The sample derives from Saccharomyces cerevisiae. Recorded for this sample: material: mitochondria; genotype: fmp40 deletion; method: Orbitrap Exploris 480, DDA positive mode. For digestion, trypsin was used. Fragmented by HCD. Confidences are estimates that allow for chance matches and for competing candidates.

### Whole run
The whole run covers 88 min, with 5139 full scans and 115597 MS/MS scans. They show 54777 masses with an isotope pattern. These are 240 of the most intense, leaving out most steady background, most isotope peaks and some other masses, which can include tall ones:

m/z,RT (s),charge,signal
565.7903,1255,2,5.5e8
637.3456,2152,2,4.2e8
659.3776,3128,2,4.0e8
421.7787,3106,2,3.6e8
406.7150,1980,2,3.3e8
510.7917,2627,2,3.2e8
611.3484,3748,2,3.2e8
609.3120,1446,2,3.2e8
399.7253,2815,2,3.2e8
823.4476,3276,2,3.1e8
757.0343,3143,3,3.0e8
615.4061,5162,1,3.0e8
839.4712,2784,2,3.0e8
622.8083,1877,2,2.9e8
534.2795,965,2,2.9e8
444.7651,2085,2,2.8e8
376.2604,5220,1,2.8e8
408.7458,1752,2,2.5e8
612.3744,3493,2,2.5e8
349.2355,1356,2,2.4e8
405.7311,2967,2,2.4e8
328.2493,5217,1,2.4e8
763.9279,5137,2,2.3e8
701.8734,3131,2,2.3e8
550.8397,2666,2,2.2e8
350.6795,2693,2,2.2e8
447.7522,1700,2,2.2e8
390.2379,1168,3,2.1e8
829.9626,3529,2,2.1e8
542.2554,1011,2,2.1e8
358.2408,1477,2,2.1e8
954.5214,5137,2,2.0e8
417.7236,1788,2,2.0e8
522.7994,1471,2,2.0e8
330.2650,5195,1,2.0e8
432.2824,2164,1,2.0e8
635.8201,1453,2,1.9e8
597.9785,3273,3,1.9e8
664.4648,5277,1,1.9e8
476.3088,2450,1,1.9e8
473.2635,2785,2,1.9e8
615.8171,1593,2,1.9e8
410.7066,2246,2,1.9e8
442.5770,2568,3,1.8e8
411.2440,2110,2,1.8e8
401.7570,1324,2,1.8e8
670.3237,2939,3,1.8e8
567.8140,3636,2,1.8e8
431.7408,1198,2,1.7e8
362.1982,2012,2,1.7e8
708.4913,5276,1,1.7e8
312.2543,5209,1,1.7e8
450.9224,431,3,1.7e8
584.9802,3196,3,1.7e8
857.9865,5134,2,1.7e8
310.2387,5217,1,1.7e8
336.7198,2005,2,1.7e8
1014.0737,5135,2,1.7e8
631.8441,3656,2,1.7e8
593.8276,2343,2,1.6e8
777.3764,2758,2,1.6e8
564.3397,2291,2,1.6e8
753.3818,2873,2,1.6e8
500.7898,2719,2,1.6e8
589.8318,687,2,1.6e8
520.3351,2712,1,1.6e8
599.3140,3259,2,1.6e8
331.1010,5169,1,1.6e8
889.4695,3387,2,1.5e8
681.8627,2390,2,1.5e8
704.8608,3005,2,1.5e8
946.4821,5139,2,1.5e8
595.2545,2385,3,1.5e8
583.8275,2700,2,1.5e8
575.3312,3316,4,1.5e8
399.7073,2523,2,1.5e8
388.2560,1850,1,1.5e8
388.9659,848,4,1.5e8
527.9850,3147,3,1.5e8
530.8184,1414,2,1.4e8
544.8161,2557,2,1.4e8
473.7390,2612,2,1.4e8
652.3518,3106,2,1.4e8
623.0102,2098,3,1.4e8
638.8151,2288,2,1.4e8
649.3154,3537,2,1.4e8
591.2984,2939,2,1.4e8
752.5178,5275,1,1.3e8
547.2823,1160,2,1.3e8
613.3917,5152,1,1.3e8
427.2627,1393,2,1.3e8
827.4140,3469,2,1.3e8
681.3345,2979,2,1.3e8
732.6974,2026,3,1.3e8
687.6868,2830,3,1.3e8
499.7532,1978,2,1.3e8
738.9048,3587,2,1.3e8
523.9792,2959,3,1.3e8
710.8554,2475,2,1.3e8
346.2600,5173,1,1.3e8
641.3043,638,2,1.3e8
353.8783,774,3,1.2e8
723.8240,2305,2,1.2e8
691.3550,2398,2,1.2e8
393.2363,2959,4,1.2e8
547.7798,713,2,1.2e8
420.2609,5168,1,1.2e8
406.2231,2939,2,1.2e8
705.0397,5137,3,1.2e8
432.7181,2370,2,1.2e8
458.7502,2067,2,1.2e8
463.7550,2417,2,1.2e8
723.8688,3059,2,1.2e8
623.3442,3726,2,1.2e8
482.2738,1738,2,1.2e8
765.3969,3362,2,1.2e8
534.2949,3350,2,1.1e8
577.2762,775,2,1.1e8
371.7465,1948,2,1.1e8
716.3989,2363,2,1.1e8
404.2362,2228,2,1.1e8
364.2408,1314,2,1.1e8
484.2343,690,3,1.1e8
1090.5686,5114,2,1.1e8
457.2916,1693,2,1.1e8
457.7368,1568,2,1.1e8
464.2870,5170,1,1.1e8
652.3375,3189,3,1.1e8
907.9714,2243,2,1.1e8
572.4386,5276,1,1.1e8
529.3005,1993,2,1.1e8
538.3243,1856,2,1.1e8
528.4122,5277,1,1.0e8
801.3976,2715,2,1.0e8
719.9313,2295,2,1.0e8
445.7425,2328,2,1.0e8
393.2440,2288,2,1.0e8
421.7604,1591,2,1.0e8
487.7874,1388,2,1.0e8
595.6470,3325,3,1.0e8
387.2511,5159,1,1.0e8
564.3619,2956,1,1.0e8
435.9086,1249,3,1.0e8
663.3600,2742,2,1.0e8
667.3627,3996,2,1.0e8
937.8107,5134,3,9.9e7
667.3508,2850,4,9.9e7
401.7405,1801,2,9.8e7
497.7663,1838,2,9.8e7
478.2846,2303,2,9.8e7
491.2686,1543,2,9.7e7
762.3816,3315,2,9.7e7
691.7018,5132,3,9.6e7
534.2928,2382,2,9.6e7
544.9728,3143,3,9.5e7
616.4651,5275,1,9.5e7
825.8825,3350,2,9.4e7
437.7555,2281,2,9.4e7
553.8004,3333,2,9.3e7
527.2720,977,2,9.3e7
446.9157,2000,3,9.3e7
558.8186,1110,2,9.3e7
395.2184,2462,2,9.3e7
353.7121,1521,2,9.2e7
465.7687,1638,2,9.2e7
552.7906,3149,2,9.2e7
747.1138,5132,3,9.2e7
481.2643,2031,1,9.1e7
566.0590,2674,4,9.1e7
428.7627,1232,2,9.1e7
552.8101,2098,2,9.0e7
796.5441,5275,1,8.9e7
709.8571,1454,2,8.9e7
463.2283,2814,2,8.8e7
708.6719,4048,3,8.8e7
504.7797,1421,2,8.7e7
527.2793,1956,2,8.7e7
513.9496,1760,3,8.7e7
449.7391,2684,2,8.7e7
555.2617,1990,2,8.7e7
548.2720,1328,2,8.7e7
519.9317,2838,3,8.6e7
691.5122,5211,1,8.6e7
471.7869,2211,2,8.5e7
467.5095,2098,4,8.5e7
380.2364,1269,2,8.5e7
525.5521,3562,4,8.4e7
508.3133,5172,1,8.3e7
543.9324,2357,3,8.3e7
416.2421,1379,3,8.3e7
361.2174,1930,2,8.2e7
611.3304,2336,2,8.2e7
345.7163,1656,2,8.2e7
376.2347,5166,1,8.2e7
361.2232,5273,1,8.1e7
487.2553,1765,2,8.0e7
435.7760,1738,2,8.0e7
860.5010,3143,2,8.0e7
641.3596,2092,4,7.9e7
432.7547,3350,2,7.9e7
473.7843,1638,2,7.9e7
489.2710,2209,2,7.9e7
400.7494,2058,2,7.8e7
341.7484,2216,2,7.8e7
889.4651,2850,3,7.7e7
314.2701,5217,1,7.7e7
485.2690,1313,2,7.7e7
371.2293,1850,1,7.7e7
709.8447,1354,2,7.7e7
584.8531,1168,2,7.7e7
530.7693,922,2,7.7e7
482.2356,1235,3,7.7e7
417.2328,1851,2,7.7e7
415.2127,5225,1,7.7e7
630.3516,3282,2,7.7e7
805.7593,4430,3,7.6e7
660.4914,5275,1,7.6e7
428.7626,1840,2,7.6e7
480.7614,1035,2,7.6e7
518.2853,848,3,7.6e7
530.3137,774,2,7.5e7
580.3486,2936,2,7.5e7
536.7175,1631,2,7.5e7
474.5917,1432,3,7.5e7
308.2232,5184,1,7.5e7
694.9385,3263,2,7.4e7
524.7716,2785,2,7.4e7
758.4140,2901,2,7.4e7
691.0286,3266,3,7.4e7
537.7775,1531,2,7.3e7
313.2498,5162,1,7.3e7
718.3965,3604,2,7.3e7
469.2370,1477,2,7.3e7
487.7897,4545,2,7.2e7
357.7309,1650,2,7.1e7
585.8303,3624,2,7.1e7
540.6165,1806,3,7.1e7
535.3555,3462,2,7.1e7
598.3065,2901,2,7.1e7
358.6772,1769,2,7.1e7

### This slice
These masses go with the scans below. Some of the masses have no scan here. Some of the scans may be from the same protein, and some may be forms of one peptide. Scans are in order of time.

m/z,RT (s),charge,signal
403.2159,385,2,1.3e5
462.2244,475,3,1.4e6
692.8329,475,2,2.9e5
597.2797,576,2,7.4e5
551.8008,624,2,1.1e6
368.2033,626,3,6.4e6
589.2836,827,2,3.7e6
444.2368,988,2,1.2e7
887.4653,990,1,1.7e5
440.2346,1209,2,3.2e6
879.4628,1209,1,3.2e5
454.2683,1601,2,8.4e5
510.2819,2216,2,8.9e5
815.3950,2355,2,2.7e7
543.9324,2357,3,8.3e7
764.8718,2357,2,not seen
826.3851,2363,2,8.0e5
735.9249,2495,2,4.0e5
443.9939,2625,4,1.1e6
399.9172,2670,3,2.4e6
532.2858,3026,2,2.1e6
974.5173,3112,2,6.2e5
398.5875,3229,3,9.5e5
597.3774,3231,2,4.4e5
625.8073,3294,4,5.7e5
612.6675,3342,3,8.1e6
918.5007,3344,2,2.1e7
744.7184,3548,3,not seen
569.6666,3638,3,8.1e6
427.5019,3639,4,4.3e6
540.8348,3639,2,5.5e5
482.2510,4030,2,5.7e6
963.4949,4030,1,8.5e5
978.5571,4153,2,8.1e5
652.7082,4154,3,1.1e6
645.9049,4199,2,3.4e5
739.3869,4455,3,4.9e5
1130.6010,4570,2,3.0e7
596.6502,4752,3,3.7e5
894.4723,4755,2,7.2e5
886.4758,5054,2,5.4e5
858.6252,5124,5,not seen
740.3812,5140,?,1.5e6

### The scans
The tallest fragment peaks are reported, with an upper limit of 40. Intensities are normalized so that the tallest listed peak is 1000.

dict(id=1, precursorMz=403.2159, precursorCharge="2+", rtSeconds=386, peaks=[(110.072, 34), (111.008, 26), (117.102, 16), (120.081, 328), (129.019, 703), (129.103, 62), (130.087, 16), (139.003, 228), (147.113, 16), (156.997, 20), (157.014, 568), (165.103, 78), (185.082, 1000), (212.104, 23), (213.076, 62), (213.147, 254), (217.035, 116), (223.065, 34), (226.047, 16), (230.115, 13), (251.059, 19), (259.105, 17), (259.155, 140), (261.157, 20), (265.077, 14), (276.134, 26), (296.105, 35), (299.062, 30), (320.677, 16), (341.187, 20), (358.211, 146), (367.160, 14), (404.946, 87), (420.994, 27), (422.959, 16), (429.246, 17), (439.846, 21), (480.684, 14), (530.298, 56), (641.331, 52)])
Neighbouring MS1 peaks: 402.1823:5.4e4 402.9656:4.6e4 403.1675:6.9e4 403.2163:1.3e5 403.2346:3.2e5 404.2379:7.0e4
Rank 1: FQTAPNK
How sure: 0.99
From: Fumarate hydratase, mitochondrial (FUM1, P08417)
Fragment ions: {"147.113": "y1+", "261.157": "y2+", "358.211": "y3+", "429.246": "y4+", "530.298": "y5+", "276.134": "b2+", "129.103": "y1-H2O+", "130.087": "y1-NH3+", "641.331": "y6-NH3+", "320.677": "y6-H2O++", "259.105": "b2-NH3+", "120.081": "immonium F"}

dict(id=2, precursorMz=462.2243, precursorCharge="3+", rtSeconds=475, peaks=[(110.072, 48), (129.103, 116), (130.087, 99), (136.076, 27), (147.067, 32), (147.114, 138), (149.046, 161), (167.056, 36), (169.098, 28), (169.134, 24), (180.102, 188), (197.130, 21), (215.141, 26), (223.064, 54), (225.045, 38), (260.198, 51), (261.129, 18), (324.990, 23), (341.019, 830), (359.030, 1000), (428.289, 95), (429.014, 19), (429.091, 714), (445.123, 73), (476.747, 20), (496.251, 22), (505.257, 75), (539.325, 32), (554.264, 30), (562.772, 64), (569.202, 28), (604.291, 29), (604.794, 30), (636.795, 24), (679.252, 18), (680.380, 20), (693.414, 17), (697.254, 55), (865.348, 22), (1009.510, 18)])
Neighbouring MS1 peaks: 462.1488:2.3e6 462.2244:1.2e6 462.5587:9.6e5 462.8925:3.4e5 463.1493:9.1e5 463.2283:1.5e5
Rank 1: IM[+15.9949]N[+0.9840]GSGDHQPALK
How sure: 0.99
From: Mitochondrial dicarboxylate transporter (DIC1, Q06143)
Fragment ions: {"147.114": "y1+", "260.198": "y2+", "428.289": "y4+", "693.414": "y6+", "476.747": "y9++", "1009.510": "y10+", "505.257": "y10++", "562.772": "y11++", "261.129": "b2+", "129.103": "y1-H2O+", "130.087": "y1-NH3+", "539.325": "y5-NH3+", "496.251": "y10-H2O++", "554.264": "y11-NH3++", "197.130": "b2-CH4SO+", "110.072": "immonium H"}

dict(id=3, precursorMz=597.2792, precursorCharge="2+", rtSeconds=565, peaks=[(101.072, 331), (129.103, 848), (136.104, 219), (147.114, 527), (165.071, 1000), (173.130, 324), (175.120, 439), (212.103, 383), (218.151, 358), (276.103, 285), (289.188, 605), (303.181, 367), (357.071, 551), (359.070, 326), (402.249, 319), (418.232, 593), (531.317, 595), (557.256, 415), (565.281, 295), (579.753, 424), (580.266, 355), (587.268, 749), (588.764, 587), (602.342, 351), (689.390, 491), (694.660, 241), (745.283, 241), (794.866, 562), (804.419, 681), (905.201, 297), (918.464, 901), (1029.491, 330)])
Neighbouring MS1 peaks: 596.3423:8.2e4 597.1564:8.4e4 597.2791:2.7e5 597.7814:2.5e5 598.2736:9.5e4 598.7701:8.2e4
Rank 1: M[+15.9949]QNDSALEAAK
How sure: 0.99
From: Mitochondrial dicarboxylate transporter (DIC1, Q06143)
Fragment ions: {"147.114": "y1+", "218.151": "y2+", "289.188": "y3+", "418.232": "y4+", "531.317": "y5+", "689.390": "y7+", "804.419": "y8+", "918.464": "y9+", "276.103": "b2+", "129.103": "y1-H2O+", "1029.491": "y10-NH3+", "212.103": "b2-CH4SO+", "565.281": "prec-CH4SO++", "588.764": "prec-NH3++", "101.072": "immonium Q"}

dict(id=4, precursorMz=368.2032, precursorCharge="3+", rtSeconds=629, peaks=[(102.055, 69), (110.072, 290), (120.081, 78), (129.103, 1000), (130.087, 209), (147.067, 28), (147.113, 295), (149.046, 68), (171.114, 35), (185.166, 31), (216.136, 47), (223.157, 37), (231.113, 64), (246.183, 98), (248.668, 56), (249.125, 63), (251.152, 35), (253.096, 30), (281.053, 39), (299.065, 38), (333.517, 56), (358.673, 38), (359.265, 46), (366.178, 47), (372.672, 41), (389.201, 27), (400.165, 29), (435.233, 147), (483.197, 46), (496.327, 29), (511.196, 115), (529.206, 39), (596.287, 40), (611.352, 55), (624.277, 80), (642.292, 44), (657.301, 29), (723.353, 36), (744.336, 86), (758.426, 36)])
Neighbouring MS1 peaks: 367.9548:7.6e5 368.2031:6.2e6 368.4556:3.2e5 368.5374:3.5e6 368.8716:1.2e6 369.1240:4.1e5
Rank 1: SKEFDHIVK
How sure: 0.99
From: Fumarate hydratase, mitochondrial (FUM1, P08417)
Fragment ions: {"147.113": "y1+", "246.183": "y2+", "359.265": "y3+", "496.327": "y4+", "248.668": "y4++", "611.352": "y5+", "758.426": "y6+", "216.136": "b2+", "744.336": "b6+", "372.672": "b6++", "129.103": "y1-H2O+", "130.087": "y1-NH3+", "435.233": "y7-H2O++", "223.157": "int(HI-CO)", "251.152": "int(HI)", "253.096": "int(DH)", "366.178": "int(DHI)", "400.165": "int(FDH)", "529.206": "int(EFDH)", "102.055": "immonium E", "110.072": "immonium H", "120.081": "immonium F"}

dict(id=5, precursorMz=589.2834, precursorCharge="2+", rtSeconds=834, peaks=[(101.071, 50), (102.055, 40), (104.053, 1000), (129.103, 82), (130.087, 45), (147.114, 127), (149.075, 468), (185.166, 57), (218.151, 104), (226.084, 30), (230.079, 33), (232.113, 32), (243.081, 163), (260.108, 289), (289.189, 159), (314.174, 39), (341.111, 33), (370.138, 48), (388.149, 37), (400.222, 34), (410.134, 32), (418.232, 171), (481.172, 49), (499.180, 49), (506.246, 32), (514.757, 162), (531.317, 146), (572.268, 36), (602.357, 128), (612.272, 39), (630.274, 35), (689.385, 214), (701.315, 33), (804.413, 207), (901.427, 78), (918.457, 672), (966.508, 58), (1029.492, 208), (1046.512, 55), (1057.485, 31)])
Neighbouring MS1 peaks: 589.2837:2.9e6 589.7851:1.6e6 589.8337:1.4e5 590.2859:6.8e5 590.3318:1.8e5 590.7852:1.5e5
Against scan 3, this peptide measures about 15.99 Da lighter. The peaks in common include scan 3's y1+, y2+, y3+, y4+, y5+, y7+, y8+ and y9+. Shifted by that mass: scan 3's b2+ to 260.108.
Rank 1: MQNDSALEAAK
How sure: 0.99
From: Mitochondrial dicarboxylate transporter (DIC1, Q06143)
Fragment ions: {"147.114": "y1+", "218.151": "y2+", "289.189": "y3+", "418.232": "y4+", "531.317": "y5+", "602.357": "y6+", "689.385": "y7+", "804.413": "y8+", "918.457": "y9+", "1046.512": "y10+", "260.108": "b2+", "129.103": "y1-H2O+", "130.087": "y1-NH3+", "400.222": "y4-H2O+", "901.427": "y9-NH3+", "1029.492": "y10-NH3+", "514.757": "y10-H2O++", "243.081": "b2-NH3+", "232.113": "a2+", "230.079": "int(ND)", "314.174": "int(ALE)", "388.149": "int(NDSA)", "101.071": "immonium Q", "102.055": "immonium E", "104.053": "immonium M"}

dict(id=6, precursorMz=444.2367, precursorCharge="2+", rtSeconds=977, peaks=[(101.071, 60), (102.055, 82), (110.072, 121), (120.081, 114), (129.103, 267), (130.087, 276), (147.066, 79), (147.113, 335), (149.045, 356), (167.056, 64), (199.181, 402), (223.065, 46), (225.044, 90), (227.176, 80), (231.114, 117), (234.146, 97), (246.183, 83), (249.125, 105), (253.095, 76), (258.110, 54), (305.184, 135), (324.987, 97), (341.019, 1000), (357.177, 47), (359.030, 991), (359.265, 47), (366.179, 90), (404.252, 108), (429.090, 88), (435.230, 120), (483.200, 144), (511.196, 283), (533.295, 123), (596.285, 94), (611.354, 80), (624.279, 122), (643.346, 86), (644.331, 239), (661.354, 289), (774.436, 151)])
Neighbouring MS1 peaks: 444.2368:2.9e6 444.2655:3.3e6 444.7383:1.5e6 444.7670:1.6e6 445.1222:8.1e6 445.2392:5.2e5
Relative to scan 4, the neutral mass is about 215.13 Da lighter. Recurring here: scan 4's y1+, y2+, y3+ and y5+.
Rank 1: EFDHIVK
How sure: 0.99
From: Fumarate hydratase, mitochondrial (FUM1, P08417)
Fragment ions: {"147.113": "y1+", "246.183": "y2+", "359.265": "y3+", "611.354": "y5+", "129.103": "y1-H2O+", "130.087": "y1-NH3+", "511.196": "b4-H2O+", "624.279": "b5-H2O+", "102.055": "a1+", "249.125": "a2+", "435.230": "prec-H2O++", "366.179": "int(DHI)", "110.072": "immonium H", "120.081": "immonium F"}

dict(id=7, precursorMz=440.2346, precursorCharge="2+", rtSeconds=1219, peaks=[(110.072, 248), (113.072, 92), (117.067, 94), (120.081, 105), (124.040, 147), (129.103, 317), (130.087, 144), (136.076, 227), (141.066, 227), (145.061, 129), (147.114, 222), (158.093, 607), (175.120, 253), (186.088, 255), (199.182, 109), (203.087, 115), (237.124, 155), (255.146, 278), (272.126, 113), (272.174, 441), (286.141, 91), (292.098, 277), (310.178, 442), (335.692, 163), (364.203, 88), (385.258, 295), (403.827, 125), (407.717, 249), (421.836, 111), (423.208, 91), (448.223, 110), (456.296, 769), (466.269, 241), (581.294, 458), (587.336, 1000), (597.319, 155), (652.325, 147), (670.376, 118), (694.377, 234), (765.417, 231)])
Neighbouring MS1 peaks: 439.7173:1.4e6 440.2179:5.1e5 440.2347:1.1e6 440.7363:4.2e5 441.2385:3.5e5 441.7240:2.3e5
Rank 1: NAIDGVYK
How sure: 0.99
From: Mitochondrial dicarboxylate transporter (DIC1, Q06143)
Fragment ions: {"147.114": "y1+", "310.178": "y2+", "466.269": "y4+", "581.294": "y5+", "694.377": "y6+", "765.417": "y7+", "186.088": "b2+", "129.103": "y1-H2O+", "130.087": "y1-NH3+", "158.093": "a2+", "272.126": "int(DGV)", "286.141": "int(IDG)", "136.076": "immonium Y"}

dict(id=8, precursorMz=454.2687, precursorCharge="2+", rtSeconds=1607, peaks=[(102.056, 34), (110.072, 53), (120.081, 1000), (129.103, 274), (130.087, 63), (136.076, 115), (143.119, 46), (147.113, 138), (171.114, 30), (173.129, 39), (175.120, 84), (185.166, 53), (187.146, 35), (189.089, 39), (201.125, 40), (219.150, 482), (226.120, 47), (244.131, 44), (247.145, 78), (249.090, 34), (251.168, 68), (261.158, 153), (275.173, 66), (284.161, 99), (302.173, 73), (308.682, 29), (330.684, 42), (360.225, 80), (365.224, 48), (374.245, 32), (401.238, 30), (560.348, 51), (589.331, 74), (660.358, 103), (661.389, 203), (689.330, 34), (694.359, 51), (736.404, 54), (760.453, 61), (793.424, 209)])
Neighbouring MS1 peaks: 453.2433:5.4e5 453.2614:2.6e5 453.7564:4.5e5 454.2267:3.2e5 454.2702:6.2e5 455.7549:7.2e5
Rank 1: FVTSIVNK
How sure: 0.99
From: UPF0674 endoplasmic reticulum membrane protein YNR021W (YNR021W, P53723)
Fragment ions: {"147.113": "y1+", "261.158": "y2+", "360.225": "y3+", "560.348": "y5+", "661.389": "y6+", "760.453": "y7+", "247.145": "b2+", "129.103": "y1-H2O+", "130.087": "y1-NH3+", "244.131": "y2-NH3+", "219.150": "a2+", "173.129": "int(VT-CO)", "189.089": "int(TS)", "201.125": "int(VT)", "284.161": "int(TSI-H2O)", "302.173": "int(TSI)", "401.238": "int(VTSI)", "120.081": "immonium F"}

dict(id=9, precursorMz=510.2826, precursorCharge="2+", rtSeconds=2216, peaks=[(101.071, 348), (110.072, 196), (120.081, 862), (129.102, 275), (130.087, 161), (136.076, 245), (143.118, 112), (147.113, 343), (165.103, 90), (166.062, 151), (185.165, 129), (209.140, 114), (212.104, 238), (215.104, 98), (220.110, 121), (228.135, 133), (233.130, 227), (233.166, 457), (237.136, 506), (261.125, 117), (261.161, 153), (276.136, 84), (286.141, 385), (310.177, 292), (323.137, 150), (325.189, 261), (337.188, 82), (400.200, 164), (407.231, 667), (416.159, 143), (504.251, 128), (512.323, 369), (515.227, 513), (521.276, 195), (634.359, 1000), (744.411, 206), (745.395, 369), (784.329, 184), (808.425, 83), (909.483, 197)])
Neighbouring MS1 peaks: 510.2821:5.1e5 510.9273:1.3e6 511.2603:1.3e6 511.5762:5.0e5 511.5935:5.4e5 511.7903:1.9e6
Rank 1: FQLN[+0.9840]IQQK
How sure: 0.40
Close rivals: IMKKDQEK - 0.05
Another sequence also explains some of the peaks.
From: Anaphase spindle elongation protein (ASE1, P50275), if the peptide is right
Fragment ions (best match): {"147.113": "y1+", "276.136": "b2+", "504.251": "b4+", "745.395": "b6+", "129.102": "y1-H2O+", "130.087": "y1-NH3+", "101.071": "immonium Q", "120.081": "immonium F"}

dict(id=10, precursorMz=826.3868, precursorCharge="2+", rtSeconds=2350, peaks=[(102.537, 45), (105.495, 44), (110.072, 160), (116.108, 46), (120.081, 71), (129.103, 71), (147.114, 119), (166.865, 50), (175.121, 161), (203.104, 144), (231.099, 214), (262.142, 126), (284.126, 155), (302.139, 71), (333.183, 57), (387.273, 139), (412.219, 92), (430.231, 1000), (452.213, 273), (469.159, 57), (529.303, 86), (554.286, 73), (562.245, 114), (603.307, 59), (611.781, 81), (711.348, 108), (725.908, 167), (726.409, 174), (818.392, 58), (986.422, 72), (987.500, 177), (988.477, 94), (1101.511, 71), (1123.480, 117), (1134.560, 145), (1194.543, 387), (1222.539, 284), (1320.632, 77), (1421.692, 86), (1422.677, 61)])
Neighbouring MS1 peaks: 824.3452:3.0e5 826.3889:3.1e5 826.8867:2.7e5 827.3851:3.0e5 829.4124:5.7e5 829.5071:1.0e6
Rank 1: TETDAFGEIHVPADK + a sodium ion in place of a proton (+21.982 Da) (site open)
How sure: 0.90
From: Fumarate hydratase, mitochondrial (FUM1, P08417)
Fragment ions: {"147.114": "y1+", "262.142": "y2+", "333.183": "y3+", "430.231": "y4+", "529.303": "y5+", "987.500": "y9+", "1134.560": "y10+", "603.307": "y11++", "1320.632": "y12+", "1421.692": "y13+", "711.348": "y13++", "231.099": "b2+", "986.422": "b9+", "1123.480": "b10+", "562.245": "b10++", "1222.539": "b11+", "611.781": "b11++", "129.103": "y1-H2O+", "412.219": "y4-H2O+", "203.104": "a2+", "284.126": "int(PAD)", "110.072": "immonium H", "120.081": "immonium F"}

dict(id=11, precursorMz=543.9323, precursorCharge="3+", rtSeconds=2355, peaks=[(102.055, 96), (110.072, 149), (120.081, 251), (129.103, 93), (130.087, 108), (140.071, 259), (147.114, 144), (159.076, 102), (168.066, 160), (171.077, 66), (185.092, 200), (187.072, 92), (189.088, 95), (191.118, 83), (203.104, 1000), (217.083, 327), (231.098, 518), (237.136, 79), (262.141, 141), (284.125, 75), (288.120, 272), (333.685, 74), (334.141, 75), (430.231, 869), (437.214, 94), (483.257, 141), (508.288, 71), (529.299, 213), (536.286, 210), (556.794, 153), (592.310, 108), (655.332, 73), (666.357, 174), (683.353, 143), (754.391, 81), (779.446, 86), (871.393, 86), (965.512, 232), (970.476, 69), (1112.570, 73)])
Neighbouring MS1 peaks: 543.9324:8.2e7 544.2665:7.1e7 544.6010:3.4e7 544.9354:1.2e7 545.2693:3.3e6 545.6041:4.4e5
Compared with scan 10, the neutral mass is about 21.98 Da lighter. Shared peaks include that scan's b2+, y1+, y2+, y4+ and y5+. Moved by the same mass, divided by the ion's charge: that scan's y9+ to 965.512, y10+ to 1112.570, y11++ to 592.310.
Rank 1: TETDAFGEIHVPADK
How sure: 0.99
From: Fumarate hydratase, mitochondrial (FUM1, P08417)
Fragment ions: {"147.114": "y1+", "262.141": "y2+", "430.231": "y4+", "529.299": "y5+", "666.357": "y6+", "333.685": "y6++", "779.446": "y7+", "965.512": "y9+", "483.257": "y9++", "1112.570": "y10+", "556.794": "y10++", "592.310": "y11++", "231.098": "b2+", "129.103": "y1-H2O+", "130.087": "y1-NH3+", "203.104": "a2+", "159.076": "int(DA-CO)", "187.072": "int(DA)", "189.088": "int(TD-CO)", "217.083": "int(TD)", "237.136": "int(HV)", "284.125": "int(PAD)", "288.120": "int(TDA)", "334.141": "int(DAF)", "437.214": "int(GEIH)", "102.055": "immonium E", "110.072": "immonium H", "120.081": "immonium F"}

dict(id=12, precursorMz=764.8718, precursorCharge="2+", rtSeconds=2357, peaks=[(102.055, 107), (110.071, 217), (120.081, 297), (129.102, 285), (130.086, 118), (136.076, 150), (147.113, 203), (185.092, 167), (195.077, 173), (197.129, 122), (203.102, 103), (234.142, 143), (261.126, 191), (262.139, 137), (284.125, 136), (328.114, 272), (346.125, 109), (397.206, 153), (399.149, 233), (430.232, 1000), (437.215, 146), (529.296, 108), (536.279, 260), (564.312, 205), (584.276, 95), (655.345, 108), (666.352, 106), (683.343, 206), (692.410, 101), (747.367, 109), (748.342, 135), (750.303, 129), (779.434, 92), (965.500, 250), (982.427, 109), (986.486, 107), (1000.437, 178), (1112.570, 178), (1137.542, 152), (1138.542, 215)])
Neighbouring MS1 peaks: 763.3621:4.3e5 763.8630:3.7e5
Compared with scan 11, the neutral mass is about 101.05 Da lighter. Recurring here: that scan's y1+, y2+, y4+, y5+, y6+, y7+, y9+ and y10+.
Rank 1: ETDAFGEIHVPADK
How sure: 0.99
From: Fumarate hydratase, mitochondrial (FUM1, P08417)
Fragment ions: {"147.113": "y1+", "262.139": "y2+", "430.232": "y4+", "529.296": "y5+", "666.352": "y6+", "779.434": "y7+", "965.500": "y9+", "1112.570": "y10+", "346.125": "b3+", "750.303": "b7+", "1000.437": "b9+", "129.102": "y1-H2O+", "130.086": "y1-NH3+", "328.114": "b3-H2O+", "399.149": "b4-H2O+", "982.427": "b9-H2O+", "102.055": "a1+", "203.102": "a2+", "197.129": "int(VP)", "284.125": "int(PAD)", "437.215": "int(GEIH)", "110.071": "immonium H", "120.081": "immonium F"}

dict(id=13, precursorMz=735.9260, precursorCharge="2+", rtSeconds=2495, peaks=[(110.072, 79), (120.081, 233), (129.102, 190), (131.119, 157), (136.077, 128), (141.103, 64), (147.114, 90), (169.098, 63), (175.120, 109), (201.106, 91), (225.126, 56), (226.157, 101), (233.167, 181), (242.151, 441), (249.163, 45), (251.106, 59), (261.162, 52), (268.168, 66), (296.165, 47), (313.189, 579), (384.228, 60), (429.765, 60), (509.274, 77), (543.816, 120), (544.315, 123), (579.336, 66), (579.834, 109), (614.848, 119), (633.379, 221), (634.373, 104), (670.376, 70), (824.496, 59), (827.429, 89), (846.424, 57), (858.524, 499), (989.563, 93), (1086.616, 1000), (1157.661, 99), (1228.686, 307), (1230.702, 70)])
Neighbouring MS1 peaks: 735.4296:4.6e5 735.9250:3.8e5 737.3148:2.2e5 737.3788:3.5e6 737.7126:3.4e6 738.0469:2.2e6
Rank 1: LQAAPMPKPTLFR with an M+1 precursor
How sure: 0.99
From: Mitochondrial dicarboxylate transporter (DIC1, Q06143)
Fragment ions: {"175.120": "y1+", "633.379": "y5+", "858.524": "y7+", "429.765": "y7++", "989.563": "y8+", "1086.616": "y9+", "543.816": "y9++", "1157.661": "y10+", "579.336": "y10++", "1228.686": "y11+", "614.848": "y11++", "242.151": "b2+", "313.189": "b3+", "384.228": "b4+", "670.376": "y12-NH3++", "225.126": "b2-NH3+", "296.165": "b3-NH3+", "509.274": "b10-H2O++", "141.103": "int(AP-CO)", "169.098": "int(AP)", "226.157": "int(PK)", "233.167": "int(LF-CO)", "261.162": "int(LF)", "120.081": "immonium F", "544.315": "y9++ isotope", "579.834": "y10++ isotope"}

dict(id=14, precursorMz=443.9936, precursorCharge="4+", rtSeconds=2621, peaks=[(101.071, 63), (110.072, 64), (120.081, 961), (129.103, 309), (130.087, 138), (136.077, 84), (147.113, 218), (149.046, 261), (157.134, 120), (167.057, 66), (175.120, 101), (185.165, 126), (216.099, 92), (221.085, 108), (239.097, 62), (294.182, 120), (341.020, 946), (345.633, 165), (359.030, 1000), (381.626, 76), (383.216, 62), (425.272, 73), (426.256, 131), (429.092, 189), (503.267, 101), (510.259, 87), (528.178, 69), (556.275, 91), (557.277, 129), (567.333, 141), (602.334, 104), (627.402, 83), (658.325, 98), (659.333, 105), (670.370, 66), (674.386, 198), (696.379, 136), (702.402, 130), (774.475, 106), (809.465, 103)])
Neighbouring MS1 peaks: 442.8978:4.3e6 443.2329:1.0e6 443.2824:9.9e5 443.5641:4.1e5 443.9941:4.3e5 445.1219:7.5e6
Rank 1: GGKPYVFSQLEAIHAR
How sure: 0.90
From: Leucine aminopeptidase 2 (LAP2, Q10740)
Fragment ions: {"175.120": "y1+", "383.216": "y3+", "567.333": "y5+", "696.379": "y6+", "809.465": "y7+", "503.267": "b5+", "602.334": "b6+", "101.071": "immonium Q", "110.072": "immonium H", "120.081": "immonium F", "136.077": "immonium Y"}

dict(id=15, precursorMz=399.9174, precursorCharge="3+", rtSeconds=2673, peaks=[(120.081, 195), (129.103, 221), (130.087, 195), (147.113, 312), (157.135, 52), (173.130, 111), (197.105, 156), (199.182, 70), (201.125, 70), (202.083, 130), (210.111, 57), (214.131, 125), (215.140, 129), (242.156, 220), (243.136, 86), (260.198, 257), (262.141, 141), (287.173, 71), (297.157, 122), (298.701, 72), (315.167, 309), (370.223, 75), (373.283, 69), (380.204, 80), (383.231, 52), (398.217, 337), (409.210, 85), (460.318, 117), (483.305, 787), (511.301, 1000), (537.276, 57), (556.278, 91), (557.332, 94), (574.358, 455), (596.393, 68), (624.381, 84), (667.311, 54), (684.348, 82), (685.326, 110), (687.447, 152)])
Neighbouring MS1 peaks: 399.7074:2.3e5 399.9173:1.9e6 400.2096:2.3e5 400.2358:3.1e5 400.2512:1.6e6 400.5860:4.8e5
Rank 1: GRPSLINSLIK
How sure: 0.99
From: Probable kynurenine--oxoglutarate transaminase BNA3 (BNA3, P47039)
Fragment ions: {"147.113": "y1+", "260.198": "y2+", "373.283": "y3+", "460.318": "y4+", "574.358": "y5+", "687.447": "y6+", "214.131": "b2+", "398.217": "b4+", "511.301": "b5+", "624.381": "b6+", "129.103": "y1-H2O+", "130.087": "y1-NH3+", "557.332": "y5-NH3+", "197.105": "b2-NH3+", "380.204": "b4-H2O+", "370.223": "a4+", "483.305": "a5+", "596.393": "a6+", "173.130": "int(SL-CO)", "201.125": "int(SL)", "202.083": "int(NS)", "297.157": "int(INS-H2O)", "315.167": "int(INS)"}

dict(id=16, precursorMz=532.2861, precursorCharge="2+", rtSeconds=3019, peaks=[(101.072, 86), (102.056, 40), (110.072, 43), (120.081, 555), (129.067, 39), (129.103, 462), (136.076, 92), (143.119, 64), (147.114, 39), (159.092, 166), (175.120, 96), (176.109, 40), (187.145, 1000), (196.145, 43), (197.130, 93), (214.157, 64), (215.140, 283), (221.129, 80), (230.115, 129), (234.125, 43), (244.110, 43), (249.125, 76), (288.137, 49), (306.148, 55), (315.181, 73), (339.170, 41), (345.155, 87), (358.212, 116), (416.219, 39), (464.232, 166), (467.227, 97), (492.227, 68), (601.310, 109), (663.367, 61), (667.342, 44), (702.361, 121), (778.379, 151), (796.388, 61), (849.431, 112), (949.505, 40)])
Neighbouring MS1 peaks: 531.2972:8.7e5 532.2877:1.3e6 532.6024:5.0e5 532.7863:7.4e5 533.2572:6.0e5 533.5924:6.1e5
Rank 1: TLFTGWKPN
How sure: 0.99
From: Mitochondrial dicarboxylate transporter (DIC1, Q06143)
Fragment ions: {"230.115": "y2+", "358.212": "y3+", "601.310": "y5+", "702.361": "y6+", "849.431": "y7+", "215.140": "b2+", "197.130": "b2-H2O+", "187.145": "a2+", "221.129": "int(FT-CO)", "244.110": "int(GW)", "249.125": "int(FT)", "288.137": "int(FTG-H2O)", "306.148": "int(FTG)", "315.181": "int(WK)", "345.155": "int(TGW)", "492.227": "int(FTGW)", "120.081": "immonium F", "159.092": "immonium W"}

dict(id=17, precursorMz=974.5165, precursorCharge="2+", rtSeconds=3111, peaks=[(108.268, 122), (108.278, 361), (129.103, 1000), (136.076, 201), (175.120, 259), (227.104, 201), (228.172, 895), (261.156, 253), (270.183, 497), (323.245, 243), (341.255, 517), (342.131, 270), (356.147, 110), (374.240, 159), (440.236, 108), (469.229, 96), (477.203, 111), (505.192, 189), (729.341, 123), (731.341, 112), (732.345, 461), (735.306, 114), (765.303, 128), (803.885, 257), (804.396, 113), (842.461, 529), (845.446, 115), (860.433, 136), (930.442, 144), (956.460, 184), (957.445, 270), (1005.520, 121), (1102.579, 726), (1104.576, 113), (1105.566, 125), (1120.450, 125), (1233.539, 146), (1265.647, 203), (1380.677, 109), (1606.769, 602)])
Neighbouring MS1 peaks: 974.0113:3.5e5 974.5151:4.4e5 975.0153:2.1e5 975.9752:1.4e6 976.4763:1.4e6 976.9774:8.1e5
Rank 1: VKIPEDYPYPEEILNK with an M+1 precursor
How sure: 0.99
From: Probable kynurenine--oxoglutarate transaminase BNA3 (BNA3, P47039)
Fragment ions: {"261.156": "y2+", "374.240": "y3+", "842.461": "y7+", "1005.520": "y8+", "1102.579": "y9+", "1265.647": "y10+", "1380.677": "y11+", "1606.769": "y13+", "803.885": "y13++", "860.433": "y14++", "228.172": "b2+", "341.255": "b3+", "845.446": "b7+", "1105.566": "b9+", "129.103": "y1-H2O+", "323.245": "b3-H2O+", "227.104": "int(PE)", "342.131": "int(PED)", "356.147": "int(PEE)", "469.229": "int(PEEI)", "505.192": "int(PEDY)", "136.076": "immonium Y"}

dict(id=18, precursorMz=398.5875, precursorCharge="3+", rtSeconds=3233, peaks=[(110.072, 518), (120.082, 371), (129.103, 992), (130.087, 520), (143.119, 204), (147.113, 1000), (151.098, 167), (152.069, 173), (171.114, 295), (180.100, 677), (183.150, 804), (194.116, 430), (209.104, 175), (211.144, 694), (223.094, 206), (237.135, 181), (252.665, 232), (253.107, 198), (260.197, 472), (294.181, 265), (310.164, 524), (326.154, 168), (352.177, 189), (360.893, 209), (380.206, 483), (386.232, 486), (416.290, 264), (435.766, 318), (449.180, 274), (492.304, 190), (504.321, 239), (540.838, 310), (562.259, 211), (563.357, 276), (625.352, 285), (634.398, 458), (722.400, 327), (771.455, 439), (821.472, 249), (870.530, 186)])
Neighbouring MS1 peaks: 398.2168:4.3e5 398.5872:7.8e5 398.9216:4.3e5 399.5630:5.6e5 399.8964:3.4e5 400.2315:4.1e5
Rank 1: LPLVHAFGVLK
How sure: 0.99
From: Fumarate hydratase, mitochondrial (FUM1, P08417)
Fragment ions: {"147.113": "y1+", "260.197": "y2+", "416.290": "y4+", "563.357": "y5+", "634.398": "y6+", "771.455": "y7+", "386.232": "y7++", "870.530": "y8+", "435.766": "y8++", "492.304": "y9++", "540.838": "y10++", "360.893": "y10+++", "211.144": "b2+", "129.103": "y1-H2O+", "130.087": "y1-NH3+", "183.150": "a2+", "209.104": "int(HA)", "237.135": "int(VH)", "110.072": "immonium H", "120.082": "immonium F"}

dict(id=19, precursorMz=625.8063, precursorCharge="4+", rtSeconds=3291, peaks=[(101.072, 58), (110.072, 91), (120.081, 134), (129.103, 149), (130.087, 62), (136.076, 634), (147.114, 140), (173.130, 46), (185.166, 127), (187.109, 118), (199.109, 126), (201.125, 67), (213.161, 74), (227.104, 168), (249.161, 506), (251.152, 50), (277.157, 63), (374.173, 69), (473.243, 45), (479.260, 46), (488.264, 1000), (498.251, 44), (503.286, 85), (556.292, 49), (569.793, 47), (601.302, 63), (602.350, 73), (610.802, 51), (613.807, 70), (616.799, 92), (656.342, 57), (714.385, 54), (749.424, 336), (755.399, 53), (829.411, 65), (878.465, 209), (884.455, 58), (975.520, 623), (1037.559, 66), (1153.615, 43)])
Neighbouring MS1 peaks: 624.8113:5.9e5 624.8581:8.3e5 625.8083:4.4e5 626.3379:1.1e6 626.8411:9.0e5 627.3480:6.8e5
Rank 1: SDELHLDTSYLDVQEVHIDGSK
How sure: 0.90
From: Leucine aminopeptidase 2 (LAP2, Q10740)
Fragment ions: {"147.114": "y1+", "656.342": "y6+", "755.399": "y7+", "884.455": "y8+", "556.292": "y10++", "613.807": "y11++", "129.103": "y1-H2O+", "130.087": "y1-NH3+", "498.251": "y9-NH3++", "479.260": "int(LHLD)", "101.072": "immonium Q", "110.072": "immonium H", "136.076": "immonium Y"}
Probably mixed in: LYPEFVQLDK (2+), giving b2+ 277.157, y4+ 503.286, y5+ 602.350, y6+ 749.424, y7+ 878.465, y8+ 975.520

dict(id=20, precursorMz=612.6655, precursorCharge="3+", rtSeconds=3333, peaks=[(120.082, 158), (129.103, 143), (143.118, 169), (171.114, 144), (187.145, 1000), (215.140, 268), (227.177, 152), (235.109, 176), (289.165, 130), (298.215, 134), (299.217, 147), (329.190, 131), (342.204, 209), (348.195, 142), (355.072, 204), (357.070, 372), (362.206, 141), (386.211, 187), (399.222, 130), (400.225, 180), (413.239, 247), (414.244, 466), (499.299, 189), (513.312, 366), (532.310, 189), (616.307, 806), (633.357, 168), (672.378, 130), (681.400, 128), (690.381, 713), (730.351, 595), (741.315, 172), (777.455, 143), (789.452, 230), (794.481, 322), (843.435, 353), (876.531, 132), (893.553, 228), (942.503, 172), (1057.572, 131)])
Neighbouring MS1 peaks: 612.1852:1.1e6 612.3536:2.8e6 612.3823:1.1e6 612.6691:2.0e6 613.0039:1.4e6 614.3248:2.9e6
Rank 1: TLSFLAQGGTAVGTGLNTK
How sure: 0.90
From: Fumarate hydratase, mitochondrial (FUM1, P08417)
Fragment ions: {"362.206": "y3+", "532.310": "y5+", "690.381": "y7+", "789.452": "y8+", "215.140": "b2+", "633.357": "b6+", "129.103": "y1-H2O+", "672.378": "y7-H2O+", "1057.572": "y12-H2O+", "187.145": "a2+", "348.195": "int(LSF)", "120.082": "immonium F"}

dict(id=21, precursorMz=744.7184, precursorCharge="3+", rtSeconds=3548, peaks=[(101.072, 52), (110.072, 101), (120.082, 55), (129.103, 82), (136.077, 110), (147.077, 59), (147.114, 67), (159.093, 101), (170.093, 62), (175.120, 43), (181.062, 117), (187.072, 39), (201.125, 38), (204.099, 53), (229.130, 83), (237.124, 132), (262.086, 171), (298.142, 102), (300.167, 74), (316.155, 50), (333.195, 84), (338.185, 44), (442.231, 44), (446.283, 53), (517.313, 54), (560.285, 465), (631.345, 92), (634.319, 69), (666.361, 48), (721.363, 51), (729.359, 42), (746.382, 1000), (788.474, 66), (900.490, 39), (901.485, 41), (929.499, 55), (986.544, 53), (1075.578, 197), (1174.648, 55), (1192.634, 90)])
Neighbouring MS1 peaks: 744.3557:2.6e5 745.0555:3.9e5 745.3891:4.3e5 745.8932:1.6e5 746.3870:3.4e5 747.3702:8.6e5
Rank 1: NM[+15.9949]LSQISHISTSEGTLALWK
How sure: 0.90
From: Mitochondrial RNA-splicing protein MRS3 (MRS3, P10566)
Fragment ions: {"147.114": "y1+", "333.195": "y2+", "446.283": "y3+", "517.313": "y4+", "788.474": "y7+", "1192.634": "y11+", "929.499": "y17++", "262.086": "b2+", "129.103": "y1-H2O+", "900.490": "y8-NH3+", "986.544": "y9-H2O+", "338.185": "int(ISH)", "101.072": "immonium Q", "110.072": "immonium H", "159.093": "immonium W"}

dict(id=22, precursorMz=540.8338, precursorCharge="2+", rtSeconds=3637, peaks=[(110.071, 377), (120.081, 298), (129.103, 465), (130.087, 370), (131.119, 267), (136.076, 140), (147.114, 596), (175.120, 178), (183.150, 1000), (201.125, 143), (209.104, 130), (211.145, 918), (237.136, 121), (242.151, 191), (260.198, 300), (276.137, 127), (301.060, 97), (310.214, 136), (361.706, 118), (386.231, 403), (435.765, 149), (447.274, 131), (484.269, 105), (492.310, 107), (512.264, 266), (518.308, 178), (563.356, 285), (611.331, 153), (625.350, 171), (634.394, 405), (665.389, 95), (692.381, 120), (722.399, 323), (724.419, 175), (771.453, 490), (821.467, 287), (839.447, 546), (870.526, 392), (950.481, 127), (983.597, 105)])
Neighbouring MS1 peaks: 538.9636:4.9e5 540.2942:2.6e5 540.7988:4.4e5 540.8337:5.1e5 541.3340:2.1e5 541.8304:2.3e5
Relative to scan 18, the neutral mass is about 113.09 Da lighter. Shared peaks include scan 18's y2+, y5+, y6+, y7+, y7++, y8+, y8++ and y9++.
Rank 1: PLVHAFGVLK
How sure: 0.99
From: Fumarate hydratase, mitochondrial (FUM1, P08417)
Fragment ions: {"147.114": "y1+", "260.198": "y2+", "563.356": "y5+", "634.394": "y6+", "771.453": "y7+", "386.231": "y7++", "870.526": "y8+", "435.765": "y8++", "983.597": "y9+", "492.310": "y9++", "211.145": "b2+", "310.214": "b3+", "447.274": "b4+", "518.308": "b5+", "665.389": "b6+", "722.399": "b7+", "361.706": "b7++", "821.467": "b8+", "129.103": "y1-H2O+", "130.087": "y1-NH3+", "183.150": "a2+", "209.104": "int(HA)", "237.136": "int(VH)", "276.137": "int(AFG)", "110.071": "immonium H", "120.081": "immonium F"}

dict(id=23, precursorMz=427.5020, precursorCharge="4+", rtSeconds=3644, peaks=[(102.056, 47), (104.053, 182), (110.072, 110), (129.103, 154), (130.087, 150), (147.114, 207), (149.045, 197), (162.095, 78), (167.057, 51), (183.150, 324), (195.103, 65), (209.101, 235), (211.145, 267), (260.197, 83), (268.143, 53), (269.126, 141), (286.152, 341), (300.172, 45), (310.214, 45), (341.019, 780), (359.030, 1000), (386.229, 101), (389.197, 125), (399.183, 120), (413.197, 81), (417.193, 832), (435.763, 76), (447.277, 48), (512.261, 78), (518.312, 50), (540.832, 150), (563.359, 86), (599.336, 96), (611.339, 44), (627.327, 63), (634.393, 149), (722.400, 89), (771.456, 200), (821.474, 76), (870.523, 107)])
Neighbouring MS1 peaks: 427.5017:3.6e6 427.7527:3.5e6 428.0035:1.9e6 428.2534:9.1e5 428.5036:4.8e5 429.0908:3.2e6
Against scan 18, this peptide measures about 513.24 Da heavier. Shared peaks include scan 18's y2+, y5+, y6+, y7+, y7++, y8+, y8++ and y10++.
Rank 1: ERMPLPLVHAFGVLK
How sure: 0.99
From: Fumarate hydratase, mitochondrial (FUM1, P08417)
Fragment ions: {"147.114": "y1+", "260.197": "y2+", "563.359": "y5+", "634.393": "y6+", "771.456": "y7+", "386.229": "y7++", "870.523": "y8+", "435.763": "y8++", "540.832": "y10++", "286.152": "b2+", "417.193": "b3+", "209.101": "b3++", "627.327": "b5+", "129.103": "y1-H2O+", "130.087": "y1-NH3+", "268.143": "b2-H2O+", "269.126": "b2-NH3+", "399.183": "b3-H2O+", "102.056": "a1+", "389.197": "a3+", "599.336": "a5+", "183.150": "int(PL-CO)", "211.145": "int(PL)", "310.214": "int(PLV)", "413.197": "int(HAFG)", "447.277": "int(PLVH)", "518.312": "int(PLVHA)", "104.053": "immonium M", "110.072": "immonium H"}

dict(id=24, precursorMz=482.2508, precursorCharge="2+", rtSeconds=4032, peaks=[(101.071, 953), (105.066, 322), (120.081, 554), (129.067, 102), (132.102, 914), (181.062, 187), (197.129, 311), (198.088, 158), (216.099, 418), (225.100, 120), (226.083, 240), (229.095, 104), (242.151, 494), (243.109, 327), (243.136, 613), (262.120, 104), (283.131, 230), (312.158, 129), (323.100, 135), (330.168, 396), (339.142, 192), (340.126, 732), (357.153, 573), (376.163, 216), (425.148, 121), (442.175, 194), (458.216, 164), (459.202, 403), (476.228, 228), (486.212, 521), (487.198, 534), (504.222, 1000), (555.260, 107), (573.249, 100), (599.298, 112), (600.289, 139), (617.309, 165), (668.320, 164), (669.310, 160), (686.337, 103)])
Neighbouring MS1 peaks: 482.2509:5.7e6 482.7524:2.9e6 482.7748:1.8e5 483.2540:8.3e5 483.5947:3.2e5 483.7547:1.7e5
Rank 1: QNNFLSQL
How sure: 0.99
From: Large ribosomal subunit protein mL54 (MRPL37, P36532)
Fragment ions: {"132.102": "y1+", "243.109": "b2+", "357.153": "b3+", "504.222": "b4+", "617.309": "b5+", "242.151": "y2-H2O+", "243.136": "y2-NH3+", "330.168": "y3-NH3+", "225.100": "b2-H2O+", "226.083": "b2-NH3+", "339.142": "b3-H2O+", "340.126": "b3-NH3+", "486.212": "b4-H2O+", "487.198": "b4-NH3+", "599.298": "b5-H2O+", "101.071": "a1+", "476.228": "a4+", "198.088": "int(SQ-H2O)", "216.099": "int(SQ)", "229.095": "int(NN)", "262.120": "int(NF)", "376.163": "int(NNF)", "120.081": "immonium F"}

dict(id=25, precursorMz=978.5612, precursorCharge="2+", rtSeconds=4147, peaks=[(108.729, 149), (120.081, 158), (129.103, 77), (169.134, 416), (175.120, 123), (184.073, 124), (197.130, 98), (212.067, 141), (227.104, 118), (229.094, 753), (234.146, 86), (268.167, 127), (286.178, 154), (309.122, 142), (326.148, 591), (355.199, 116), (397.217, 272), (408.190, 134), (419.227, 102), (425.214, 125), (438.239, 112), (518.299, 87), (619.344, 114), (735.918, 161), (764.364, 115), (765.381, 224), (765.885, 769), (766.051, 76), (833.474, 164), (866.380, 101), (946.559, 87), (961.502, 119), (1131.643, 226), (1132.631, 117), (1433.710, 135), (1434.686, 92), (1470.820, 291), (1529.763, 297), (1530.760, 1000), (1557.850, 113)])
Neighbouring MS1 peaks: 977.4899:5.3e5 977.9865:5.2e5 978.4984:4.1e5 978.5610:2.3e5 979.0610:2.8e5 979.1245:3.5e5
Rank 1: IATLSPEIGQLTLTVGSAGK
How sure: 0.90
From: Probable kynurenine--oxoglutarate transaminase BNA3 (BNA3, P47039)
Fragment ions: {"419.227": "y5+", "518.299": "y6+", "619.344": "y7+", "833.474": "y9+", "946.559": "y10+", "1131.643": "y12+", "1470.820": "y15+", "735.918": "y15++", "1557.850": "y16+", "286.178": "b3+", "129.103": "y1-H2O+", "268.167": "b3-H2O+"}
Probably mixed in: NNPVPPELTLDYYGFSK (2+), giving b2+ 229.094, y2+ 234.146, b3+ 326.148, b4+ 425.214, y4+ 438.239, y6+ 764.364, y13+ 1529.763

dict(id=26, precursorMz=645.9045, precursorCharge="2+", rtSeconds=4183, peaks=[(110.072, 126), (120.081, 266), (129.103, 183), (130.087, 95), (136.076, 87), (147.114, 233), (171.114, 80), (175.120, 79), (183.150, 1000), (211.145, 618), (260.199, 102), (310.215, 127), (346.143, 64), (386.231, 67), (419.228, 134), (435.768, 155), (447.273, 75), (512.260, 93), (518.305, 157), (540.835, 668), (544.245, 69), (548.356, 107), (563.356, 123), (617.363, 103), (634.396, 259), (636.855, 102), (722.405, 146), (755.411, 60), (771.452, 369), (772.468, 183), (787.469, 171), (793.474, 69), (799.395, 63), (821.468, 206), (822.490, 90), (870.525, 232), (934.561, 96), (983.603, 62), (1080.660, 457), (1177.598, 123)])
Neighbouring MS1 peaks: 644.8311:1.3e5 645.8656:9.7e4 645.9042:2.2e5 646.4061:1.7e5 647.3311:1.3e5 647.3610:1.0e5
Compared with scan 18, this peptide measures about 97.05 Da heavier. The peaks in common include that scan's y2+, y5+, y6+, y7+, y7++, y8+, y8++ and y10++.
Rank 1: PLPLVHAFGVLK
How sure: 0.99
From: Fumarate hydratase, mitochondrial (FUM1, P08417)
Fragment ions: {"147.114": "y1+", "260.199": "y2+", "563.356": "y5+", "634.396": "y6+", "771.452": "y7+", "386.231": "y7++", "870.525": "y8+", "435.768": "y8++", "983.603": "y9+", "1080.660": "y10+", "540.835": "y10++", "211.145": "b2+", "129.103": "y1-H2O+", "130.087": "y1-NH3+", "617.363": "y6-NH3+", "183.150": "a2+", "310.215": "int(PLV)", "447.273": "int(PLVH)", "110.072": "immonium H", "120.081": "immonium F"}

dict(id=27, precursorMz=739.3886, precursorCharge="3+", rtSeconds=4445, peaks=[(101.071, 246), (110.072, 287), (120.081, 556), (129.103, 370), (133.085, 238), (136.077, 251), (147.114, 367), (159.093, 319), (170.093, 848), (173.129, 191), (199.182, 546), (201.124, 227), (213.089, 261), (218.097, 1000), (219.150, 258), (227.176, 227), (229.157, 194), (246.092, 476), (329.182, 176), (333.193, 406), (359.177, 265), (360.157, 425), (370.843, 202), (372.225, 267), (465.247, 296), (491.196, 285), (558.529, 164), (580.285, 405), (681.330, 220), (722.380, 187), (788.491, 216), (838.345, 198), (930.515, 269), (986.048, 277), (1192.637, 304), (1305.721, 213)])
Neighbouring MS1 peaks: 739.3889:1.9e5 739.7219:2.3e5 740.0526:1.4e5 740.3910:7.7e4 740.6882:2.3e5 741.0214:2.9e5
Relative to scan 21, the neutral mass is about 15.99 Da lighter. Shared peaks include scan 21's y1+, y2+ and y11+. Shifted by that mass: that scan's b2+ to 246.092.
Rank 1: NMLSQISHISTSEGTLALWK
How sure: 0.90
From: Mitochondrial RNA-splicing protein MRS3 (MRS3, P10566)
Fragment ions: {"147.114": "y1+", "333.193": "y2+", "1192.637": "y11+", "1305.721": "y12+", "986.048": "y18++", "246.092": "b2+", "359.177": "b3+", "129.103": "y1-H2O+", "218.097": "a2+", "329.182": "int(LSQ)", "101.071": "immonium Q", "110.072": "immonium H", "159.093": "immonium W"}

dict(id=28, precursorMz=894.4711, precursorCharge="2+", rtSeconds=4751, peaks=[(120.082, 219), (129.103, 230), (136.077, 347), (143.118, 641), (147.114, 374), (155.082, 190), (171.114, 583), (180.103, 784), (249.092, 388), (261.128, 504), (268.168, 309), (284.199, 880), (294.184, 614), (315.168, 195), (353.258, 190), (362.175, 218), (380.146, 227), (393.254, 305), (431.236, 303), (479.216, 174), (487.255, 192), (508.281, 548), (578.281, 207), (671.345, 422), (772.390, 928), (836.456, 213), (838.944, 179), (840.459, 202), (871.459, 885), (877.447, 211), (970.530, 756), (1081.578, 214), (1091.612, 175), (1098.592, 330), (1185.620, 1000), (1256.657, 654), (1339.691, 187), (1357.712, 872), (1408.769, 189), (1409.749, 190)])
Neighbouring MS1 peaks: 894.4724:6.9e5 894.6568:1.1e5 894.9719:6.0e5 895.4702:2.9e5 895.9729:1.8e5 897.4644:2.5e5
Rank 1: GILM[+15.9949]TASQVVTYDVFK
How sure: 0.99
From: Mitochondrial dicarboxylate transporter (DIC1, Q06143)
Fragment ions: {"147.114": "y1+", "294.184": "y2+", "393.254": "y3+", "508.281": "y4+", "671.345": "y5+", "772.390": "y6+", "871.459": "y7+", "970.530": "y8+", "1098.592": "y9+", "1185.620": "y10+", "1256.657": "y11+", "1357.712": "y12+", "171.114": "b2+", "284.199": "b3+", "431.236": "b4+", "129.103": "y1-H2O+", "1339.691": "y12-H2O+", "143.118": "a2+", "249.092": "int(M[+15.9949]T)", "261.128": "int(LM[+15.9949])", "315.168": "int(SQV)", "362.175": "int(LM[+15.9949]T)", "380.146": "int(TYD)", "479.216": "int(VTYD)", "120.082": "immonium F", "136.077": "immonium Y"}

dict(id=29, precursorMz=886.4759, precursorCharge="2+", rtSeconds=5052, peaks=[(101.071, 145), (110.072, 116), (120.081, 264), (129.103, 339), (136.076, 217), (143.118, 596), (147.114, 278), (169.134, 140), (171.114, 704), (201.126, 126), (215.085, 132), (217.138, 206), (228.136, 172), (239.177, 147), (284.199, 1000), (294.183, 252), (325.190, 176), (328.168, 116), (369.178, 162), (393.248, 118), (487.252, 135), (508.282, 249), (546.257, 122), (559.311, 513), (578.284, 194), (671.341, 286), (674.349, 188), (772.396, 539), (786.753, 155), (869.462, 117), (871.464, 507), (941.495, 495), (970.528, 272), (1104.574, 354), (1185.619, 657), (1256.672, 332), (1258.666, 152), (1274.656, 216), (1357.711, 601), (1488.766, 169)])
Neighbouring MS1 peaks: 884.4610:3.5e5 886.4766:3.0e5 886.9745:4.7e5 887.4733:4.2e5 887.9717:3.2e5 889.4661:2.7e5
Compared with scan 28, this peptide measures about 15.99 Da lighter. Recurring here: that scan's y4+, y5+, y6+, y7+, y8+, y10+, y11+ and y12+.
Rank 1: GILMTASQVVTYDVFK
How sure: 0.99
From: Mitochondrial dicarboxylate transporter (DIC1, Q06143)
Fragment ions: {"147.114": "y1+", "294.183": "y2+", "393.248": "y3+", "508.282": "y4+", "671.341": "y5+", "772.396": "y6+", "871.464": "y7+", "970.528": "y8+", "1185.619": "y10+", "1256.672": "y11+", "1357.711": "y12+", "1488.766": "y13+", "171.114": "b2+", "284.199": "b3+", "674.349": "b7+", "129.103": "y1-H2O+", "143.118": "a2+", "201.126": "int(VT)", "228.136": "int(QV)", "101.071": "immonium Q", "120.081": "immonium F", "136.076": "immonium Y"}

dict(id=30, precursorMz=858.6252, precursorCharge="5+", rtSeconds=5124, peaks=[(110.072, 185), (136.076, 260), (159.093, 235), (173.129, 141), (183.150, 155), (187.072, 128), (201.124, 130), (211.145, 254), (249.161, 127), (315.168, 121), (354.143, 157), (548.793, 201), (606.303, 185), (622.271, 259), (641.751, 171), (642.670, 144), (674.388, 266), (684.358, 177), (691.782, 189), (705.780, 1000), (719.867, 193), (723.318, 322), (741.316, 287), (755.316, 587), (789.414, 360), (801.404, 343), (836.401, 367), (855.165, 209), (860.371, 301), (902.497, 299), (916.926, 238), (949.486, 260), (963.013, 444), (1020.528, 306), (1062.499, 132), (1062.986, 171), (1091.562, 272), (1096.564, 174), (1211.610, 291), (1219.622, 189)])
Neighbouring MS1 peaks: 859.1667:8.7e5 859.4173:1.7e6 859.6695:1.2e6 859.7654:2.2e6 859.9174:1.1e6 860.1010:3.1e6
Rank 1: DAVALEDKEYPNWLWSVLDSDHVVEHAAEDPEGQALLK
How sure: 0.60
From: Large ribosomal subunit protein mL54 (MRPL37, P36532), if the peptide is right
Fragment ions: {"187.072": "b2+", "110.072": "immonium H", "136.076": "immonium Y", "159.093": "immonium W"}

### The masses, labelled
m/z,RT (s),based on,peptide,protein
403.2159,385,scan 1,FQTAPNK,FUM1
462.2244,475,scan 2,IM[+15.9949]N[+0.9840]GSGDHQPALK,DIC1
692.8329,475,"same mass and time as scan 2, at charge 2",IM[+15.9949]N[+0.9840]GSGDHQPALK,DIC1
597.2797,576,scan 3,M[+15.9949]QNDSALEAAK,DIC1
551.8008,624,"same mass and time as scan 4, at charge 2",SKEFDHIVK,FUM1
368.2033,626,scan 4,SKEFDHIVK,FUM1
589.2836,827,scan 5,MQNDSALEAAK,DIC1
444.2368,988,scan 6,EFDHIVK,FUM1
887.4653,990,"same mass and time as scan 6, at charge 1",EFDHIVK,FUM1
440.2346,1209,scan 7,NAIDGVYK,DIC1
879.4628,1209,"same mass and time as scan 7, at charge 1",NAIDGVYK,DIC1
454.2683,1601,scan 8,FVTSIVNK,YNR021W
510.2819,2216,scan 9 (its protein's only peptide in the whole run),FQLN[+0.9840]IQQK (only a guess),"ASE1, if the peptide is right (rests on one peptide)"
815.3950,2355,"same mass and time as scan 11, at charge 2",TETDAFGEIHVPADK,FUM1
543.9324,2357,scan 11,TETDAFGEIHVPADK,FUM1
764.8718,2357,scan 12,ETDAFGEIHVPADK,FUM1
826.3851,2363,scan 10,"TETDAFGEIHVPADK, carrying a sodium ion in place of a proton (+21.982 Da) at an undetermined site",FUM1
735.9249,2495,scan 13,LQAAPMPKPTLFR with an M+1 precursor,DIC1
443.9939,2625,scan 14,GGKPYVFSQLEAIHAR,LAP2
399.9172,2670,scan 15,GRPSLINSLIK,BNA3
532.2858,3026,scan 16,TLFTGWKPN,DIC1
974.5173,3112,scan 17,VKIPEDYPYPEEILNK with an M+1 precursor,BNA3
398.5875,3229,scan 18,LPLVHAFGVLK,FUM1
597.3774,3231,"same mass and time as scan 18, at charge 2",LPLVHAFGVLK,FUM1
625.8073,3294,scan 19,SDELHLDTSYLDVQEVHIDGSK,LAP2
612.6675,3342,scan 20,TLSFLAQGGTAVGTGLNTK,FUM1
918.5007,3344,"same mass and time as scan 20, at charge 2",TLSFLAQGGTAVGTGLNTK,FUM1
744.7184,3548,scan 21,NM[+15.9949]LSQISHISTSEGTLALWK,MRS3
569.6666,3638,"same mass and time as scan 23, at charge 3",ERMPLPLVHAFGVLK,FUM1
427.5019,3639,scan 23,ERMPLPLVHAFGVLK,FUM1
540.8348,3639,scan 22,PLVHAFGVLK,FUM1
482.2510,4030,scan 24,QNNFLSQL,MRPL37
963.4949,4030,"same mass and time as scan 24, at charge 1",QNNFLSQL,MRPL37
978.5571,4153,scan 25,IATLSPEIGQLTLTVGSAGK,BNA3
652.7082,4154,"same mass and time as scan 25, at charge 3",IATLSPEIGQLTLTVGSAGK,BNA3
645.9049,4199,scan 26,PLPLVHAFGVLK,FUM1
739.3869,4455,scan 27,NMLSQISHISTSEGTLALWK,MRS3
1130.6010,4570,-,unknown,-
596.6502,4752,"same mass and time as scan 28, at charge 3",GILM[+15.9949]TASQVVTYDVFK,DIC1
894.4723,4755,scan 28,GILM[+15.9949]TASQVVTYDVFK,DIC1
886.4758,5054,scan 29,GILMTASQVVTYDVFK,DIC1
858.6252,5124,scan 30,DAVALEDKEYPNWLWSVLDSDHVVEHAAEDPEGQALLK (uncertain),"MRPL37, if the peptide is right"
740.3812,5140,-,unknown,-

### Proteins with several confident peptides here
- Scans 1, 4, 6, 10, 11, 12, 18, 20, 22, 23 and 26: 10 peptides of Fumarate hydratase, mitochondrial (FUM1, P08417). These scans cover residues 30-44, 64-78, 200-208, 246-264 and 283-289 of its 488 residues.
- Scans 2, 3, 5, 7, 13, 16, 28 and 29: 6 peptides of Mitochondrial dicarboxylate transporter (DIC1, Q06143). These scans cover residues 41-53, 133-143, 149-156, 166-174, 178-193 and 235-247 of its 298 residues.
- Scans 14 and 19: 2 peptides of Leucine aminopeptidase 2 (LAP2, Q10740). These scans cover residues 103-124 and 176-191 of its 671 residues.
- Scans 15, 17 and 25: 3 peptides of Probable kynurenine--oxoglutarate transaminase BNA3 (BNA3, P47039). These scans cover residues 93-103, 252-271 and 367-382 of its 444 residues.